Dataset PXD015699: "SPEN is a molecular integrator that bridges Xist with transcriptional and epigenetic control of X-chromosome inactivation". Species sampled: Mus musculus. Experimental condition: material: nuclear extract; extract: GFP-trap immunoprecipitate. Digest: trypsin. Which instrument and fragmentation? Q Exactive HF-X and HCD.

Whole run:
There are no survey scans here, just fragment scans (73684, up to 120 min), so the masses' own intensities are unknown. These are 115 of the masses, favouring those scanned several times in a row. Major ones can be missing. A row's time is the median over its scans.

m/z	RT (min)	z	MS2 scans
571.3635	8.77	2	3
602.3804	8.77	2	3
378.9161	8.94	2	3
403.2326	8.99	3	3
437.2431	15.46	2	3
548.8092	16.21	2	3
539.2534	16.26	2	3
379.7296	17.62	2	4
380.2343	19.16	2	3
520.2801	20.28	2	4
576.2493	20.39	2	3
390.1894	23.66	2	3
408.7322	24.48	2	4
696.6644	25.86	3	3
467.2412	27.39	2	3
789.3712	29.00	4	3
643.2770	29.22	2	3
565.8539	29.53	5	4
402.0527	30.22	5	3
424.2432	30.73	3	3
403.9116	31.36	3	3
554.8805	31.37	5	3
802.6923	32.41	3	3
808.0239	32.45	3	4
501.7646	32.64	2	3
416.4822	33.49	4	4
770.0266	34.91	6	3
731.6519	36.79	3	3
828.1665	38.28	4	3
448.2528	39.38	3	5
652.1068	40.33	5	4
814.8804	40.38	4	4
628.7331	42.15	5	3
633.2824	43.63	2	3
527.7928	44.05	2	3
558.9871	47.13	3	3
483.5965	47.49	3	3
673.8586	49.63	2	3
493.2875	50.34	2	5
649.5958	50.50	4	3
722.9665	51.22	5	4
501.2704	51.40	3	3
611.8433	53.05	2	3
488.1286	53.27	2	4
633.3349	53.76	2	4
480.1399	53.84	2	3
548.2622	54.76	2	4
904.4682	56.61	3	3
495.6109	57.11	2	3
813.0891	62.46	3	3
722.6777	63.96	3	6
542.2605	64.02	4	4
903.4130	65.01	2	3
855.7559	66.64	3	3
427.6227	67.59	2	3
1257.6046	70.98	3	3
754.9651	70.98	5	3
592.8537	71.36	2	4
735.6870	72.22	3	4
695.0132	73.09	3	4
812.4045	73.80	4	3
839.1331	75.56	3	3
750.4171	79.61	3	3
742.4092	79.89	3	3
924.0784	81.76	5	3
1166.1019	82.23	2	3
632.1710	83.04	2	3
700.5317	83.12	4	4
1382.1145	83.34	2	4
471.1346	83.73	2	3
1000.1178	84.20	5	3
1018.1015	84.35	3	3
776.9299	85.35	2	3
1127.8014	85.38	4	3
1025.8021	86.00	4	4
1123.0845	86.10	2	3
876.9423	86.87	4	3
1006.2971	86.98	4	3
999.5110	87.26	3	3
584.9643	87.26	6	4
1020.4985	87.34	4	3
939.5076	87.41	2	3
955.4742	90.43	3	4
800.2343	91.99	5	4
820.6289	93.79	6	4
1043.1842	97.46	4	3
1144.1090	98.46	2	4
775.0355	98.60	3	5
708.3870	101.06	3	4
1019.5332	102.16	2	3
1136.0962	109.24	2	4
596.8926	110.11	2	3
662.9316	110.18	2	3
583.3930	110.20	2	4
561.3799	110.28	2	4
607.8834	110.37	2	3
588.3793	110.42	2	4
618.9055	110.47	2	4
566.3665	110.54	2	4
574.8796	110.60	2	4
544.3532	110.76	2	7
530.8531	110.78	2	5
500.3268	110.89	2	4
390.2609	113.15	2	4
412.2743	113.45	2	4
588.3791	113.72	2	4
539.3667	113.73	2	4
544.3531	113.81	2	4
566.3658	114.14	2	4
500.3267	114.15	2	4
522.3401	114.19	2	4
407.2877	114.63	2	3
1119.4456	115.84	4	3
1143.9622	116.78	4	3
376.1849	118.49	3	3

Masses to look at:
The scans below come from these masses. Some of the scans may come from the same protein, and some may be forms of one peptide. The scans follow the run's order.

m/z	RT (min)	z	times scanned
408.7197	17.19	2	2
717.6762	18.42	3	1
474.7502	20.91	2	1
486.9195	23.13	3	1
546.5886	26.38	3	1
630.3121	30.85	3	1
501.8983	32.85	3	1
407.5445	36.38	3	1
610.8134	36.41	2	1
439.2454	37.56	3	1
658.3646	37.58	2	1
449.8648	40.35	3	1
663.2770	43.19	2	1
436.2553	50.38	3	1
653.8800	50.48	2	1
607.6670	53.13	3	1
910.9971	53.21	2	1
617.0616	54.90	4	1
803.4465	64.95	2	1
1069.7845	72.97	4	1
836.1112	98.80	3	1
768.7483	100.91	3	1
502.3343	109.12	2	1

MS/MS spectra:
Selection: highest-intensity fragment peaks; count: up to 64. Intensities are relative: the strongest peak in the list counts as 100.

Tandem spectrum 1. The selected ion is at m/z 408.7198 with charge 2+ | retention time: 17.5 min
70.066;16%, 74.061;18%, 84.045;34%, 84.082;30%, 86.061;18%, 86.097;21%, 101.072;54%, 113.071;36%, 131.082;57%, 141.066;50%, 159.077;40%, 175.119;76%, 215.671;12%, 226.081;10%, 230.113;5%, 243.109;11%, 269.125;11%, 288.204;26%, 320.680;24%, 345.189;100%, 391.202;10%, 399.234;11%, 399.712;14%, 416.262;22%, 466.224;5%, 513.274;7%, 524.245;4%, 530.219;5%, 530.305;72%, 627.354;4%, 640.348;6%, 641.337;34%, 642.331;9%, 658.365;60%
Ions assigned: y1 +R = 175.12, y2 +L = 288.20, y3 +Q = 416.26, y4 +N = 530.31, y5 +Q = 658.37, b2 +GT = 159.08, y3-NH3 = 399.23, y4-NH3 = 513.27, y5-NH3 = 641.34, b2-H2O = 141.07, b3-H2O = 269.13, a2 = 131.08, precursor-H2O(2+) = 399.71, internal TQ = 230.11, internal QN = 243.11, imm T = 74.06, imm Q-NH3 = 84.05, imm L/I = 86.10, imm Q = 101.07
Likeliest peptide: GTQNQLR (confidence 0.99)

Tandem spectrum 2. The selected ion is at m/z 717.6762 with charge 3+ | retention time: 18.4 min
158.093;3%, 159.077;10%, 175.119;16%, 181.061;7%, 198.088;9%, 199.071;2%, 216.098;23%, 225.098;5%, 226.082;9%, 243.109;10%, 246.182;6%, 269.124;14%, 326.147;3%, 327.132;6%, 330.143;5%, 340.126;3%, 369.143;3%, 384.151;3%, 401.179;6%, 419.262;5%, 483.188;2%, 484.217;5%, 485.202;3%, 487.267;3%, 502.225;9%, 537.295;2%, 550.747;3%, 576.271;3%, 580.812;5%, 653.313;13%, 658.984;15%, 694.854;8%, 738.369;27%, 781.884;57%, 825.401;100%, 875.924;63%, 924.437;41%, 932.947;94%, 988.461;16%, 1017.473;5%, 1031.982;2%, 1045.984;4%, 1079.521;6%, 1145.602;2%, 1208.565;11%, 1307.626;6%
Ions assigned: y1 +R = 175.12, y9(2+) = 537.30, y10(2+) +S = 580.81, y12(2+) +NN = 694.85, y13(2+) +S = 738.37, y14(2+) +S = 781.88, y15(2+) +S = 825.40, y16(2+) +T = 875.92, y17(2+) +N = 932.95, b2 +AS = 159.08, b4 +QN = 401.18, b5 +T = 502.23, y1-NH3 = 158.09, y17-NH3(2+) = 924.44, y18-NH3(2+) = 988.46, y19-NH3(2+) = 1031.98, b3-H2O = 269.12, b4-NH3 = 384.15, b5-H2O = 484.22, b5-NH3 = 485.20, internal SQ-H2O = 198.09, internal SQ = 216.10, internal QN = 243.11, internal SQN = 330.14
Likeliest peptide: ASQNTSSSNNSTRGTQNQLR (confidence 0.99)

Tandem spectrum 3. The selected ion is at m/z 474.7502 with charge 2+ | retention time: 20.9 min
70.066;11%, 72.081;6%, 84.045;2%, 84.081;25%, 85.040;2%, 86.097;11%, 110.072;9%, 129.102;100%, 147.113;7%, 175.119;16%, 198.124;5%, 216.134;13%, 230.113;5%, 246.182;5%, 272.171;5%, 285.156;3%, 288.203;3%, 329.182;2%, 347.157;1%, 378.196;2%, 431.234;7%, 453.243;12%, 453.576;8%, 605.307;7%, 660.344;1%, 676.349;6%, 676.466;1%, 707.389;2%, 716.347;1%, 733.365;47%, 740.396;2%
Ions assigned: y1 +R = 175.12, y2 +L = 288.20, y5 +GEM = 605.31, y6 +A = 676.35, y7 +G = 733.37, y8(2+) +K = 431.23, b2 +SK = 216.13, b2-H2O = 198.12, imm E-H2O = 84.05, imm K-NH3 = 84.08, imm L/I = 86.10
Likeliest peptide: SKGAGEMLR (confidence 0.99)

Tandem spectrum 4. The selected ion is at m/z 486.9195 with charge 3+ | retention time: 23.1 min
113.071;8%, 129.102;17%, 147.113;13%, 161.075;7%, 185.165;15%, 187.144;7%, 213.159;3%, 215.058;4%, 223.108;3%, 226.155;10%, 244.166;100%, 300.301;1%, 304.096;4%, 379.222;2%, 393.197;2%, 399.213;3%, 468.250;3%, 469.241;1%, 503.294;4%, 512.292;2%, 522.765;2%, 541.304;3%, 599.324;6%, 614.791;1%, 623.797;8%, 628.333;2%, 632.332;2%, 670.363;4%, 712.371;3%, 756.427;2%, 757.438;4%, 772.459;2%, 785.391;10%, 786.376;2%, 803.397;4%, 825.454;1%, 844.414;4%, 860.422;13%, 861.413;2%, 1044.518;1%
Ions assigned: y1 +K = 147.11, y5 = 628.33, y7 +SE = 844.41, y9 +SL = 1044.52, y9(2+) = 522.77, y11(2+) +SD = 623.80, b2 +LV = 213.16, y1-H2O = 129.10, y11-H2O(2+) = 614.79, a2 = 185.17
Likeliest peptide: LVSDSLSEHEKSK (confidence 0.90)
Probable co-eluting peptide: GMDASLSHR/2 at m/z 487.23, with b3 = 304.10, y4 = 512.29, y5 = 599.32, y6 = 670.36, y7 = 785.39

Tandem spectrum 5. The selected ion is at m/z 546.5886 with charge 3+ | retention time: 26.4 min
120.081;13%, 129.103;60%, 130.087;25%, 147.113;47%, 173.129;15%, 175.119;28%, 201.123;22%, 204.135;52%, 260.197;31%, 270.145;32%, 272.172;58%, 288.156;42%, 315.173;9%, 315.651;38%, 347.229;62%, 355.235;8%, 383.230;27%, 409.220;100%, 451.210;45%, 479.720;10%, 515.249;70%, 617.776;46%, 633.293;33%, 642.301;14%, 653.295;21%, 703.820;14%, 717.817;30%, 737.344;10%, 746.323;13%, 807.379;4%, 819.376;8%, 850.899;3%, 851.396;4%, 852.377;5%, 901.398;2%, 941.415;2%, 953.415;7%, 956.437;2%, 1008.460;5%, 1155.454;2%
Ions assigned: y1 +K = 147.11, y2 +G = 204.14, y7 = 737.34, y8 +D = 852.38, y10 +GV = 1008.46, b5(2+) = 315.65, b8(2+) +GVD = 451.21, b9(2+) +G = 479.72, b11(2+) +FE = 617.78, b12(2+) +A = 653.30, b13(2+) +E = 717.82, b14(2+) +G = 746.32, y1-H2O = 129.10, y1-NH3 = 130.09, y5-H2O = 515.25, b9-NH3 = 941.42, precursor(2+) = 819.38, imm F = 120.08
Likeliest peptide: RRDSDGVDGFEAEGK (confidence 0.99)

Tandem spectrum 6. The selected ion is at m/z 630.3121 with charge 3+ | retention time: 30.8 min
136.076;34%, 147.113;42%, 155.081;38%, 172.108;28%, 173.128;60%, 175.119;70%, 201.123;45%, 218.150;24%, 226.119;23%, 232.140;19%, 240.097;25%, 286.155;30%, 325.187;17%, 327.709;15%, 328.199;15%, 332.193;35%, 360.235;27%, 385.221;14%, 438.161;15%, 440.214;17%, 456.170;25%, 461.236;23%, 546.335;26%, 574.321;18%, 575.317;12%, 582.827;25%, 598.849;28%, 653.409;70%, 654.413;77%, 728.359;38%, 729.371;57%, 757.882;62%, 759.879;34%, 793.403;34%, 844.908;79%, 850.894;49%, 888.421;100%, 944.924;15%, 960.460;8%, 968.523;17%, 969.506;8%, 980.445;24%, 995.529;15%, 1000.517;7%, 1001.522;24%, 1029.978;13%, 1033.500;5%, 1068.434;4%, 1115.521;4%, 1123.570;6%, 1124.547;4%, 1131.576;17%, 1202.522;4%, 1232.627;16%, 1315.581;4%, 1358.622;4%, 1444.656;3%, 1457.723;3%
Ions assigned: y1 +K = 147.11, y3 +GQ = 332.19, y4 +E = 461.24, y5 +L = 574.32, y8 +KEH = 968.52, y9 +Y = 1131.58, y10 +T = 1232.63, y12 +PQ = 1457.72, y12(2+) = 729.37, y13(2+) +G = 757.88, y14(2+) +A = 793.40, y15(2+) +C = 844.91, y16(2+) +S = 888.42, b2 +IS = 201.12, a2 = 173.13, internal GP = 155.08, internal PQ = 226.12, imm Y = 136.08
Likeliest peptide: ISCAGPQTYKEHLEGQK (confidence 0.99)

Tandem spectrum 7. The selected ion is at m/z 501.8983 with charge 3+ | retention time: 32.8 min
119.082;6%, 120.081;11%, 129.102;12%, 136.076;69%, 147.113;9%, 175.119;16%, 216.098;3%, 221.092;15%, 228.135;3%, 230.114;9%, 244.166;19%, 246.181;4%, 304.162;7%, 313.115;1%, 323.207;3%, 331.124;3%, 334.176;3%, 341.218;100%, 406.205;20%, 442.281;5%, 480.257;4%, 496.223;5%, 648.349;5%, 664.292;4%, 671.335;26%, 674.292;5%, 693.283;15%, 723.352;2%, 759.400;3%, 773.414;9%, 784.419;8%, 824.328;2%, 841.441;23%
Ions assigned: y1 +R = 175.12, y5(2+) = 406.21, y9(2+) = 674.29, b5 = 693.28, b6 +M = 824.33, precursor-NH3(3+) = 496.22, imm Y = 136.08
Likeliest peptide: RYEEDMYWRR (confidence 0.90)

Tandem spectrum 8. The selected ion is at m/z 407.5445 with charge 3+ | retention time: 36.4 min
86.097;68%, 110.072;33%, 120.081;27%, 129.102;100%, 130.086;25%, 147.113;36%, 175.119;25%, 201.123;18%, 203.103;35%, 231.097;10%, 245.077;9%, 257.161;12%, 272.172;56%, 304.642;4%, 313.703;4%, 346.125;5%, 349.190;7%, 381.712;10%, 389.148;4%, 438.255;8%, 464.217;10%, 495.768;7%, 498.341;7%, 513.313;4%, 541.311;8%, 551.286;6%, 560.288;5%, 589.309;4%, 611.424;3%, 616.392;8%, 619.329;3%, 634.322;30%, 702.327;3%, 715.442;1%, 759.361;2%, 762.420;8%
Ions assigned: y1 +K = 147.11, y3 +CV = 349.19, y4 +D = 464.22, y6 +GI = 634.32, y7 +K = 762.42, y7(2+) = 381.71, y8(2+) +L = 438.26, y9(2+) +D = 495.77, y10(2+) +E = 560.29, b2 +TE = 231.10, b3 +D = 346.13, y1-H2O = 129.10, y1-NH3 = 130.09, y10-H2O(2+) = 551.29, a2 = 203.10, internal ED = 245.08, internal GIDC = 389.15, imm L/I = 86.10
Likeliest peptide: TEDLKGIDCVK (confidence 0.99)

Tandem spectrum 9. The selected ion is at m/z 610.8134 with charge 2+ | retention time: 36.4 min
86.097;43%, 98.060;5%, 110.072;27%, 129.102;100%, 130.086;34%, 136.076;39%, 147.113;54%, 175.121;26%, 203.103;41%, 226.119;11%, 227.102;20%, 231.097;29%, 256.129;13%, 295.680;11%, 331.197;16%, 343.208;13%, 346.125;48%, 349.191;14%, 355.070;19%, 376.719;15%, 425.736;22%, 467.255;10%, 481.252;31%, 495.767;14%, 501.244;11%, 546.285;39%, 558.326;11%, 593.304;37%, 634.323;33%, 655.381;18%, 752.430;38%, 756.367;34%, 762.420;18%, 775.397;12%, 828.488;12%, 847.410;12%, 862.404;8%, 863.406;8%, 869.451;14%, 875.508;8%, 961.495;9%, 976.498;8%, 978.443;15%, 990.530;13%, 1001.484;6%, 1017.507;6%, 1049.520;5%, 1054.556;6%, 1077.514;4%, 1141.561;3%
The same neutral mass as scan 8, at another charge and at about the same time. The peaks in common include scan 8's b2, b3, y1, y3, y6, y7 and y9(2+).
Ions assigned: y1 +K = 147.11, y3 +CV = 349.19, y6 +GID = 634.32, y7 +K = 762.42, y8 +L = 875.51, y9 +D = 990.53, y9(2+) = 495.77, b2 +TE = 231.10, b3 +D = 346.13, y1-H2O = 129.10, y1-NH3 = 130.09, a2 = 203.10, imm L/I = 86.10
Likeliest peptide: TEDLKGIDCVK (confidence 0.99)
Probable co-eluting peptide: HRGPGLASGQLYSYPAR/3 at m/z 610.65, with y1 = 175.12, y3 = 343.21, y5 = 593.30, y6 = 756.37, y7 = 869.45, b10 = 961.50, y10 = 1141.56

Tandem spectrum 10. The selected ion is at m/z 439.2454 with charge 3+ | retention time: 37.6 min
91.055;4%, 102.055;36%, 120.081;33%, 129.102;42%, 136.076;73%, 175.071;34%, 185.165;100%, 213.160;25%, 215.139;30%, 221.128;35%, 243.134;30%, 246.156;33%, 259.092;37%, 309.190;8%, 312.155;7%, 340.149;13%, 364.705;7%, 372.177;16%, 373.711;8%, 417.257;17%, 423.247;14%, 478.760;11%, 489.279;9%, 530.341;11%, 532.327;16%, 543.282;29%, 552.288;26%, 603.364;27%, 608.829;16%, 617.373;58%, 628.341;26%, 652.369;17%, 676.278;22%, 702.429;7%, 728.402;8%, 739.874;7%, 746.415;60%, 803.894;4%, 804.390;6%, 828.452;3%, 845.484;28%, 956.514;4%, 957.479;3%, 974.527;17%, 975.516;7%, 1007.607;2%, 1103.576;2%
Ions assigned: y3 +NRK = 417.26, y4 +L = 530.34, y5 +S = 617.37, y5(2+) = 309.19, y6 +E = 746.42, y6(2+) = 373.71, y7 +V = 845.48, y7(2+) = 423.25, y8 +E = 974.53, y9 +E = 1103.58, y9(2+) = 552.29, y10(2+) +L = 608.83, b2 +VL = 213.16, y1-H2O = 129.10, y6-H2O = 728.40, y6-H2O(2+) = 364.71, y7-NH3 = 828.45, y8-H2O = 956.51, y8-H2O(2+) = 478.76, y9-H2O(2+) = 543.28, a2 = 185.17, internal LE-CO = 215.14, internal LE = 243.13, internal EE = 259.09, internal LEE = 372.18, imm E = 102.06
Likeliest peptide: VLEEVESLNRK (confidence 0.99)

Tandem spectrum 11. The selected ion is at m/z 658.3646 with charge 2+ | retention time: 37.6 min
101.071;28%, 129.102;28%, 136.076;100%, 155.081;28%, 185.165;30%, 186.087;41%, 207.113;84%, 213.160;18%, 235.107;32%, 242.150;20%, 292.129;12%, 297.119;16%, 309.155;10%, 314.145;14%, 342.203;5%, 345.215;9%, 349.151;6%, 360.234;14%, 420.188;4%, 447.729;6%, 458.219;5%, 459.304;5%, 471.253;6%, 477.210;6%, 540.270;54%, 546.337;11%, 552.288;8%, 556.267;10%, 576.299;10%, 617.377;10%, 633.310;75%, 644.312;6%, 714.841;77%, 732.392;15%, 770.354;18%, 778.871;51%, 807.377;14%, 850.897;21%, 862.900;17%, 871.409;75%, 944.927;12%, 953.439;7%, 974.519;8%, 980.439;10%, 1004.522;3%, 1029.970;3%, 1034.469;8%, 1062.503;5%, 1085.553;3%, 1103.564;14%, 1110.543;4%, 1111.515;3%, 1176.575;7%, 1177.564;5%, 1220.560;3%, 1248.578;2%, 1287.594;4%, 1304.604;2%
Same neutral mass as scan 10, in a different charge state and at about the same time. The peaks in common include that scan's b2, y5, y8, y9 and y9(2+).
Ions assigned: y5 = 617.38, y8 +EVE = 974.52, y9 +E = 1103.56, y9(2+) = 552.29, b2 +VL = 213.16, b3 +E = 342.20, b4 +E = 471.25, y1-H2O = 129.10, y9-H2O = 1085.55, b10-H2O(2+) = 576.30, a2 = 185.17
Likeliest peptide: VLEEVESLNRK (confidence 0.90)
Probable co-eluting peptide: GFSQYGVSGSPTK/2 at m/z 657.82, with b3 = 292.13, y3 = 345.22, b4 = 420.19, y8 = 732.39, y11 = 1110.54

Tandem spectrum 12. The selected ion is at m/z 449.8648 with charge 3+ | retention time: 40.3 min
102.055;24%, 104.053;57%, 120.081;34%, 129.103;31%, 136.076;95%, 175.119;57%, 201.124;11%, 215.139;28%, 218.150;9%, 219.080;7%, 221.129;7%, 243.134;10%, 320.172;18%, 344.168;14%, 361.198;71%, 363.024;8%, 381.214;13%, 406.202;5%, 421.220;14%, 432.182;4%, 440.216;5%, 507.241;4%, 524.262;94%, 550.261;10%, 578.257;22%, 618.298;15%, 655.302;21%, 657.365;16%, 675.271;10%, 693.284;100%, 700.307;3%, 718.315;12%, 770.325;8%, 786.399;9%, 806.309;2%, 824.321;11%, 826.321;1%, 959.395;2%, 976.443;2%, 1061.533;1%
Compared with scan 7, the neutral mass is about 156.10 Da lighter. The peaks in common include that scan's b5, b6 and y1.
Ions assigned: y1 +R = 175.12, y2 +W = 361.20, y3 +Y = 524.26, y4 +M = 655.30, y5 +D = 770.33, b2 +RY = 320.17, b4 +EE = 578.26, b5 +D = 693.28, b6 +M = 824.32, y2-NH3 = 344.17, b5-H2O = 675.27, b6-H2O = 806.31, a3 = 421.22, a4 = 550.26, imm E = 102.06, imm M = 104.05, imm Y = 136.08
Likeliest peptide: RYEEDMYWR (confidence 0.99)

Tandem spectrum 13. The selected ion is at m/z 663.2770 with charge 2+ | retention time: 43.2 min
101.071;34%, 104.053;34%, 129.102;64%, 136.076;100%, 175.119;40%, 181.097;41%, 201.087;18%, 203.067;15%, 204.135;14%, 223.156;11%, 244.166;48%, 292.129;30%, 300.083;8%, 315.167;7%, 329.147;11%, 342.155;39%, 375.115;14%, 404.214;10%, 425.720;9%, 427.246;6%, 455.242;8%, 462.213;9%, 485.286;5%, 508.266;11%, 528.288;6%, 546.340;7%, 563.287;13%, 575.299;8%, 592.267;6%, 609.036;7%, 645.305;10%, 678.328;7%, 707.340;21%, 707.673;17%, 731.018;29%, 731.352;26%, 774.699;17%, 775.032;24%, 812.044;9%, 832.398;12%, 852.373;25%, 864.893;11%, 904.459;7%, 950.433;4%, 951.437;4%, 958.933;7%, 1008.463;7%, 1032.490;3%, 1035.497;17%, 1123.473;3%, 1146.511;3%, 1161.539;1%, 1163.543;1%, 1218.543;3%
Compared with scan 5, this peptide measures about 312.20 Da lighter. Recurring here: that scan's y2, y8 and y10.
Ions assigned: y2 +GK = 204.14, y4 +AE = 404.21, y8 = 852.37, y9 +V = 951.44, y10 +G = 1008.46, b2 +DS = 203.07, b4 +DG = 375.12, y1-H2O = 129.10, y3-H2O = 315.17, b3-H2O = 300.08
Likeliest peptide: DSDGVDGFEAEGK (confidence 0.90)
Probable co-eluting peptide: FGHIPSKGETVQEICSPR/3 at m/z 662.33, with y1 = 175.12, b3 = 342.16, b4 = 455.24, y4 = 462.21, y5 = 575.30, y7 = 832.40

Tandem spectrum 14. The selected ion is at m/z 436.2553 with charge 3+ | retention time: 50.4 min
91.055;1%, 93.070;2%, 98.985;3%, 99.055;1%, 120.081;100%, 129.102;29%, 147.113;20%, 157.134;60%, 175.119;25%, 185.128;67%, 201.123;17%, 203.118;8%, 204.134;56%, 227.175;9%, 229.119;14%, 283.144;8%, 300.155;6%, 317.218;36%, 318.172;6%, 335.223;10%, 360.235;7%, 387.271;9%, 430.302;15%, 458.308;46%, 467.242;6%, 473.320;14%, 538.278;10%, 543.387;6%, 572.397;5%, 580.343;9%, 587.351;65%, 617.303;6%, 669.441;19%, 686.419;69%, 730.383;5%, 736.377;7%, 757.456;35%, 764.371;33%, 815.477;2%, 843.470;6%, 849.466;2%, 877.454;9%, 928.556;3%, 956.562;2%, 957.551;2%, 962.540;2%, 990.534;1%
Ions assigned: y1 +K = 147.11, y2 +G = 204.13, y3 +I = 317.22, y4 +I = 430.30, y5 +I = 543.39, y10(2+) = 580.34, b3 +FYR = 467.24, b4 +A = 538.28, b5(2+) +P = 318.17, b6 +E = 764.37, b7 +I = 877.45, b8 +I = 990.53, y1-H2O = 129.10, a2 = 283.14, a6 = 736.38, a7 = 849.47, a8 = 962.54, imm F = 120.08
Likeliest peptide: FYRAPEIIIGK (confidence 0.99)

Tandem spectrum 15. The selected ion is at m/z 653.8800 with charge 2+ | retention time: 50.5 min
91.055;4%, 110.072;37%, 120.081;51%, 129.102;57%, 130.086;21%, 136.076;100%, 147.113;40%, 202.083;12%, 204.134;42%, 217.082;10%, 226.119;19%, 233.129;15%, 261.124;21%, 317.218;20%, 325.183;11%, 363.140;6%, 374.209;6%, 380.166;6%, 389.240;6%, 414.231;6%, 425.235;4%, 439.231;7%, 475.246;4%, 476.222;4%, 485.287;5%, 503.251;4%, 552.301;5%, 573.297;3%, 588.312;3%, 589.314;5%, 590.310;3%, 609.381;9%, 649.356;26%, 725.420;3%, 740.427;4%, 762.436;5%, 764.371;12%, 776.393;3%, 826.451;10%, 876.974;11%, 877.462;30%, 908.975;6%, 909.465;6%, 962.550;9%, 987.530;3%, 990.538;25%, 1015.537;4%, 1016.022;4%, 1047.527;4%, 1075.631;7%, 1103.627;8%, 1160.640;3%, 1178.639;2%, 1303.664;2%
Same neutral mass as scan 14, at another charge and at about the same time. The peaks in common include scan 14's b6, b7, b8, y1, y2 and y3.
Ions assigned: y1 +K = 147.11, y2 +G = 204.13, y3 +I = 317.22, b6 = 764.37, b7 +I = 877.46, b7(2+) = 439.23, b8 +I = 990.54, b9 +I = 1103.63, b10 +G = 1160.64, y1-H2O = 129.10, y1-NH3 = 130.09, a8 = 962.55, a9 = 1075.63, imm F = 120.08, imm Y = 136.08
Likeliest peptide: FYRAPEIIIGK (confidence 0.99)

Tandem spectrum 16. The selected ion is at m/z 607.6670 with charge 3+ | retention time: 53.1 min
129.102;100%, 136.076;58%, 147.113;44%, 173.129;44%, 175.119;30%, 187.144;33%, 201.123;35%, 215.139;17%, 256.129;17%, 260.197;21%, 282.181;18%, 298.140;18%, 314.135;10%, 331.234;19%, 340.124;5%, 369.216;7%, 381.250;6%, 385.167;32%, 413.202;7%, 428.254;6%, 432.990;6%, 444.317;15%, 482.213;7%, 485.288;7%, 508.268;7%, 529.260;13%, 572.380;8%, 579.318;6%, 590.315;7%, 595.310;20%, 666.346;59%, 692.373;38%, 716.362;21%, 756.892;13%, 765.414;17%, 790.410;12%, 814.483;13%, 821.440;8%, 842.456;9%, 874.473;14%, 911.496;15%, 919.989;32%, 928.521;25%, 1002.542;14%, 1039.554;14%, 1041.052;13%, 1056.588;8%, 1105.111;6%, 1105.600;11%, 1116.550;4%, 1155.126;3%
Ions assigned: y1 +K = 147.11, y2 +L = 260.20, y3 +A = 331.23, y4 +L = 444.32, y5 +Q = 572.38, y7 +NQ = 814.48, y8 +N = 928.52, y9 +Q = 1056.59, b3 +SPA = 256.13, b6 +EPI = 595.31, b7 +A = 666.35, b8 +V = 765.41, y1-H2O = 129.10, y8-NH3 = 911.50, y9-NH3 = 1039.55, internal PIA = 282.18, internal PAE = 298.14, internal PIAV = 381.25, internal PAEPIA = 579.32
Likeliest peptide: SPAEPIAVQNNQQLALK (confidence 0.99)

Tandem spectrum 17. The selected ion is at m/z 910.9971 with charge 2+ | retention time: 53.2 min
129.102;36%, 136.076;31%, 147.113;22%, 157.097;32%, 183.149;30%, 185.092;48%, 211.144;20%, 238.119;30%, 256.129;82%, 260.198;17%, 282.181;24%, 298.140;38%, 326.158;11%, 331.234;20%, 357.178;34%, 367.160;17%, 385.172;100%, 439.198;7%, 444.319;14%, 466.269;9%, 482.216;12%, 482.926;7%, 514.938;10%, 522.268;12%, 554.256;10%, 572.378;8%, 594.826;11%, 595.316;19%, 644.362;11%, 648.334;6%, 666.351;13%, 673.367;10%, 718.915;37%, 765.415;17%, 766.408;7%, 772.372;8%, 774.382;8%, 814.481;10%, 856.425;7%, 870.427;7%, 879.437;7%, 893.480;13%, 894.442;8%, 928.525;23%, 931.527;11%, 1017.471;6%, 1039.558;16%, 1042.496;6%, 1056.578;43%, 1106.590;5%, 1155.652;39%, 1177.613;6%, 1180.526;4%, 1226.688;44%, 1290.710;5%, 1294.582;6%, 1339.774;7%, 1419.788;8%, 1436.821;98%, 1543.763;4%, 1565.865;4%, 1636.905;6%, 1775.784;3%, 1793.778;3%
The same neutral mass as scan 16, in a different charge state and at about the same time. The peaks in common include scan 16's y1, y2, y3, y4, y5, y7, y8 and y9.
Ions assigned: y1 +K = 147.11, y2 +L = 260.20, y3 +A = 331.23, y4 +L = 444.32, y5 +Q = 572.38, y7 +NQ = 814.48, y8 +N = 928.53, y9 +Q = 1056.58, y10 +V = 1155.65, y11 +A = 1226.69, y12 +I = 1339.77, y13 +P = 1436.82, y13(2+) = 718.92, y14 +E = 1565.87, y15 +A = 1636.91, b2 +SP = 185.09, b3 +A = 256.13, b4 +E = 385.17, b6 +PI = 595.32, b7 +A = 666.35, b8 +V = 765.42, b9 +Q = 893.48, y1-H2O = 129.10, y9-NH3 = 1039.56, y13-NH3 = 1419.79, b3-H2O = 238.12, b4-H2O = 367.16, b7-H2O = 648.33, a2 = 157.10, a4 = 357.18, internal PI-CO = 183.15, internal PI = 211.14, internal PIA = 282.18, internal PAE = 298.14
Likeliest peptide: SPAEPIAVQNNQQLALK (confidence 0.99)

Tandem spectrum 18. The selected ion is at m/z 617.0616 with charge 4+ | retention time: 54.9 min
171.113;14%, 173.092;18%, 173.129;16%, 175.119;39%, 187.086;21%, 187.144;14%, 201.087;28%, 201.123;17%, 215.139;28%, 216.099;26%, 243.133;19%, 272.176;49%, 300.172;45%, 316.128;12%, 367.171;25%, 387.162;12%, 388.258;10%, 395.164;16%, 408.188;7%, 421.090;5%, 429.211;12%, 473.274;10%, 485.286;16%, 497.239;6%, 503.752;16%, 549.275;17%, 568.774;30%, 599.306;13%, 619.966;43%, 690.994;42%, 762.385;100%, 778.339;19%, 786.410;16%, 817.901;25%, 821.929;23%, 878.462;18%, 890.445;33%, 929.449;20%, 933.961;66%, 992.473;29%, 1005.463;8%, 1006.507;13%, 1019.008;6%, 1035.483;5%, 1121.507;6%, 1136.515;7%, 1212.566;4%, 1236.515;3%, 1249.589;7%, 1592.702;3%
Ions assigned: y3 +IQK = 388.26, y13(2+) = 762.39, y16(2+) +GAQ = 890.45, y17(2+) +S = 933.96, y19(2+) +AV = 1019.01, b2 +LW = 300.17, b3 +E = 429.21, y14-NH3(2+) = 817.90, a2 = 272.18, internal SGA = 216.10
Likeliest peptide: LWEAVSGAQPAGREEVEHMIQK (confidence 0.90)

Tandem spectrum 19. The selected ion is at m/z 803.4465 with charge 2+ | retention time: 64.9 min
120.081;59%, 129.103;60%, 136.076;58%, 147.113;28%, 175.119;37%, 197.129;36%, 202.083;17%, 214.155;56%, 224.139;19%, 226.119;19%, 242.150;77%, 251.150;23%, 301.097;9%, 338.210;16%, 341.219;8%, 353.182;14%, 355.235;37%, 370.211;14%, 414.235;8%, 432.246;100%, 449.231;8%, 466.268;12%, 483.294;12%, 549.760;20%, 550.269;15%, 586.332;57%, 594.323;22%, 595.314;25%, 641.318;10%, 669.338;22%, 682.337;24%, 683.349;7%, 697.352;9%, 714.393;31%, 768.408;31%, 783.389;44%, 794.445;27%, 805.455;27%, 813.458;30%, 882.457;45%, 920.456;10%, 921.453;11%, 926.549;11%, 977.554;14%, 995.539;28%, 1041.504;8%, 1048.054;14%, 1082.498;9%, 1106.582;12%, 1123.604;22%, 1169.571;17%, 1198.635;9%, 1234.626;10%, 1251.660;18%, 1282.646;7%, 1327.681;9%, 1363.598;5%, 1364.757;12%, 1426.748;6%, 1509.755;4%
Ions assigned: y1 +K = 147.11, y4 +PST = 432.25, y5 +Y = 595.31, y6 +S = 682.34, y7 +T = 783.39, y8 +V = 882.46, y9 +L = 995.54, y10 +Q = 1123.60, y11 +Q = 1251.66, y12 +L = 1364.76, b2 +QL = 242.15, b3 +L = 355.24, b4 +Q = 483.29, y1-H2O = 129.10, y4-H2O = 414.24, y10-NH3 = 1106.58, y11-NH3 = 1234.63, b2-H2O = 224.14, b3-NH3 = 338.21, b4-NH3 = 466.27, b5-NH3 = 594.32, a2 = 214.16, precursor-H2O(2+) = 794.45, internal QLV = 341.22, internal LQQ = 370.21, imm Y = 136.08
Likeliest peptide: QLLQQLVTSYPSTK (confidence 0.99)

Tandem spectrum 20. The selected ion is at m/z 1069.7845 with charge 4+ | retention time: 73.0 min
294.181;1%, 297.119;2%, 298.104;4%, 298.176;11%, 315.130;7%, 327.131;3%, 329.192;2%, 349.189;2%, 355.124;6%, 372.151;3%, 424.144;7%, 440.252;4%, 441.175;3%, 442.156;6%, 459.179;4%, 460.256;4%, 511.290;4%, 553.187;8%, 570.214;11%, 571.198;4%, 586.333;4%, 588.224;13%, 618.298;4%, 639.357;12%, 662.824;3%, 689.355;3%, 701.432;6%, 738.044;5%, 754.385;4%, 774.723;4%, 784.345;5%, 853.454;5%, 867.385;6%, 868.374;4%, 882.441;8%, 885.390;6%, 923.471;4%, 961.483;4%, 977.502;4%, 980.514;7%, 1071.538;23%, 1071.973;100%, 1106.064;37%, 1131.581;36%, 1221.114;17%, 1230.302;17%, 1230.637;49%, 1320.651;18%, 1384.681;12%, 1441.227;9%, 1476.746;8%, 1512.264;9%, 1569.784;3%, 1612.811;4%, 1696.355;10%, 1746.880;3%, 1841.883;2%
Ions assigned: y6 = 701.43, y14(2+) = 853.45, y19(2+) = 1106.06, y23(2+) = 1320.65, y24(2+) +Q = 1384.68, y24(3+) = 923.47, y25(2+) +L = 1441.23, y26(2+) +A = 1476.75, y27(2+) +A = 1512.26, y31(2+) = 1696.36, y32(2+) +T = 1746.88, y34(3+) +PV = 1230.30, b3 +QDA = 315.13, b4 +G = 372.15, b5 +S = 459.18, b6 +E = 588.22, b8 +PV = 784.35, b9 +T = 885.39, b3-H2O = 297.12, b3-NH3 = 298.10, b4-NH3 = 355.12, b5-H2O = 441.18, b5-NH3 = 442.16, b6-H2O = 570.21, b6-NH3 = 571.20, b9-H2O = 867.39, b9-NH3 = 868.37, internal PVT = 298.18, internal PASLA = 440.25, internal PASLAA = 511.29, y34(3+) iso1 = 1230.64
Likeliest peptide: QDAGSEPVTPASLAALQSDVQPVGHDYVEEVRNDEGKVIR (confidence 0.90)

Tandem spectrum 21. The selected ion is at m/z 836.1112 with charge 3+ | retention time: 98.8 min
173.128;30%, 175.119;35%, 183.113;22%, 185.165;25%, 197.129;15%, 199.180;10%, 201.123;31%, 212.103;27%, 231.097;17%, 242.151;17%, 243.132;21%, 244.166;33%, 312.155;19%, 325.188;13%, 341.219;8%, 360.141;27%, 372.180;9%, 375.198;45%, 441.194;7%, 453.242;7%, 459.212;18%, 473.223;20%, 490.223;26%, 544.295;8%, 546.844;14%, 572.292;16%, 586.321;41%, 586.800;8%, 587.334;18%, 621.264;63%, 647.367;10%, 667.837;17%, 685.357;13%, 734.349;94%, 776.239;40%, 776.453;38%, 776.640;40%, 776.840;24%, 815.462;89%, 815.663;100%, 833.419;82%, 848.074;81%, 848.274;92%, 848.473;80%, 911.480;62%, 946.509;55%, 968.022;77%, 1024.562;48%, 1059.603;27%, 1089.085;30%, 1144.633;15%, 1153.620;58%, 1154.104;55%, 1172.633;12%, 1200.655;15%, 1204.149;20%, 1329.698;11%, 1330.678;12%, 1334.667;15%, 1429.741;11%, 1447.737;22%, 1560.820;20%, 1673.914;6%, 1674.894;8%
Ions assigned: y1 +R = 175.12, y3 +AE = 375.20, y4 +D = 490.22, y5 +M = 621.26, y6 +L = 734.35, y7 +V = 833.42, y8 +L = 946.51, y9 +L = 1059.60, y15(2+) = 911.48, y16(2+) +L = 968.02, y17(2+) +L = 1024.56, y18(2+) +E = 1089.09, y19(2+) +E = 1153.62, y20(2+) +T = 1204.15, b2 +VT = 201.12, b4 +EE = 459.21, b5 +L = 572.29, b11 = 1334.67, b11(2+) = 667.84, b12 +L = 1447.74, b13 +L = 1560.82, b14 +L = 1673.91, b2-H2O = 183.11, b3-H2O = 312.16, b4-H2O = 441.19, b12-H2O = 1429.74, a2 = 173.13, a5 = 544.30, internal TE = 231.10, internal EL = 243.13, internal TEE = 360.14, internal TEEL = 473.22
Likeliest peptide: VTEELLTDNRYLLLVLMDAER (confidence 0.99)

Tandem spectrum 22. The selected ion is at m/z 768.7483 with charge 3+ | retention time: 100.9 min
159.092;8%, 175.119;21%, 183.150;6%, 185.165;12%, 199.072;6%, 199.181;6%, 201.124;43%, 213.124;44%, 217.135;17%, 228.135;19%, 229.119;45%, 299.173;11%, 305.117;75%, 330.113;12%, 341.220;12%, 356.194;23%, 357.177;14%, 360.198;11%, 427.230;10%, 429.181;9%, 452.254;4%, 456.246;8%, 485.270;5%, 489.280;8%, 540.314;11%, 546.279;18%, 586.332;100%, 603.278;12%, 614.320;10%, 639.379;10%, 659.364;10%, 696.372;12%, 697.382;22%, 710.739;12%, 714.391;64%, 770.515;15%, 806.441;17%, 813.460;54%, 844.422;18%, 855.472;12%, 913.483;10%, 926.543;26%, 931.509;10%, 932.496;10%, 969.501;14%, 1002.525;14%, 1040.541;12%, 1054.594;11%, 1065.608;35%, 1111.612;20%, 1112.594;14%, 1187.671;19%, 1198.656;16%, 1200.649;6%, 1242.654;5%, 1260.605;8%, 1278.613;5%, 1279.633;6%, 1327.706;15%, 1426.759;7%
Ions assigned: -
Likeliest peptide: no reliable match

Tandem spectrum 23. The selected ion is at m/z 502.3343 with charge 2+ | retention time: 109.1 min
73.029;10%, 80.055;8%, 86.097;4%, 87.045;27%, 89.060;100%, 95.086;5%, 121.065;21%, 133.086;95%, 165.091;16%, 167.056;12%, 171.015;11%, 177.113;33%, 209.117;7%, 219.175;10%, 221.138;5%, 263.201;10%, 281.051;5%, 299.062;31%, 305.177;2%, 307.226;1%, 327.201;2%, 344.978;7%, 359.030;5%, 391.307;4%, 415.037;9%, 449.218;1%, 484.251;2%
Ions assigned: -
Likeliest peptide: not identified

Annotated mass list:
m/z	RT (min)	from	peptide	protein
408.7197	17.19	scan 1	GTQNQLR	Zfr
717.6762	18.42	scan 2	ASQNTSSSNNSTRGTQNQLR	Zfr
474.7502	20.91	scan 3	SKGAGEMLR	Prp4k
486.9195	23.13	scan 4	LVSDSLSEHEKSK	Zfr
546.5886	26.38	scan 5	RRDSDGVDGFEAEGK	Zfr
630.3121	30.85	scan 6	ISCAGPQTYKEHLEGQK	Zfr
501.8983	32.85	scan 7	RYEEDMYWRR	Zfr
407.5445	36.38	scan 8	TEDLKGIDCVK	Zfr
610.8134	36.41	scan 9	TEDLKGIDCVK	Zfr
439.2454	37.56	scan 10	VLEEVESLNRK	Ints7
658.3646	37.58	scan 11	VLEEVESLNRK	Ints7
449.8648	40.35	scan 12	RYEEDMYWR	Zfr
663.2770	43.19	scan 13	DSDGVDGFEAEGK	Zfr
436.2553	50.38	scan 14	FYRAPEIIIGK	Prp4k
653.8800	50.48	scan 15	FYRAPEIIIGK	Prp4k
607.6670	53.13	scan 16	SPAEPIAVQNNQQLALK	Ints7
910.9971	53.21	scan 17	SPAEPIAVQNNQQLALK	Ints7
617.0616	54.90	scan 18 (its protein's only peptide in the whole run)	LWEAVSGAQPAGREEVEHMIQK	Znf346 (rests on one peptide)
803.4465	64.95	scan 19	QLLQQLVTSYPSTK	Ints7
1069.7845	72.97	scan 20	QDAGSEPVTPASLAALQSDVQPVGHDYVEEVRNDEGKVIR	Zfr
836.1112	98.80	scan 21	VTEELLTDNRYLLLVLMDAER	Srp68
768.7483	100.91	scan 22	not assigned	-
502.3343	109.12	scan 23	not assigned	-

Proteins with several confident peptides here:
- Scans 1, 2, 4, 5, 6, 7, 8, 9, 12, 13 and 20: 10 peptides of Zinc finger RNA-binding protein (Zfr, O88532). These scans cover residues 338-354, 364-383, 517-527, 542-581, 661-670, 757-769 and 1051-1065 of its 1074 residues.
- Scans 3, 14 and 15: 2 peptides of Serine/threonine-protein kinase PRP4 homolog (Prp4k, Q61136). These scans cover residues 202-210 and 854-864 of its 1007 residues.
- Scans 10, 11, 16, 17 and 19: 3 peptides of Integrator complex subunit 7 (Ints7, Q7TQK1). These scans cover residues 216-229, 755-765 and 814-830 of its 966 residues.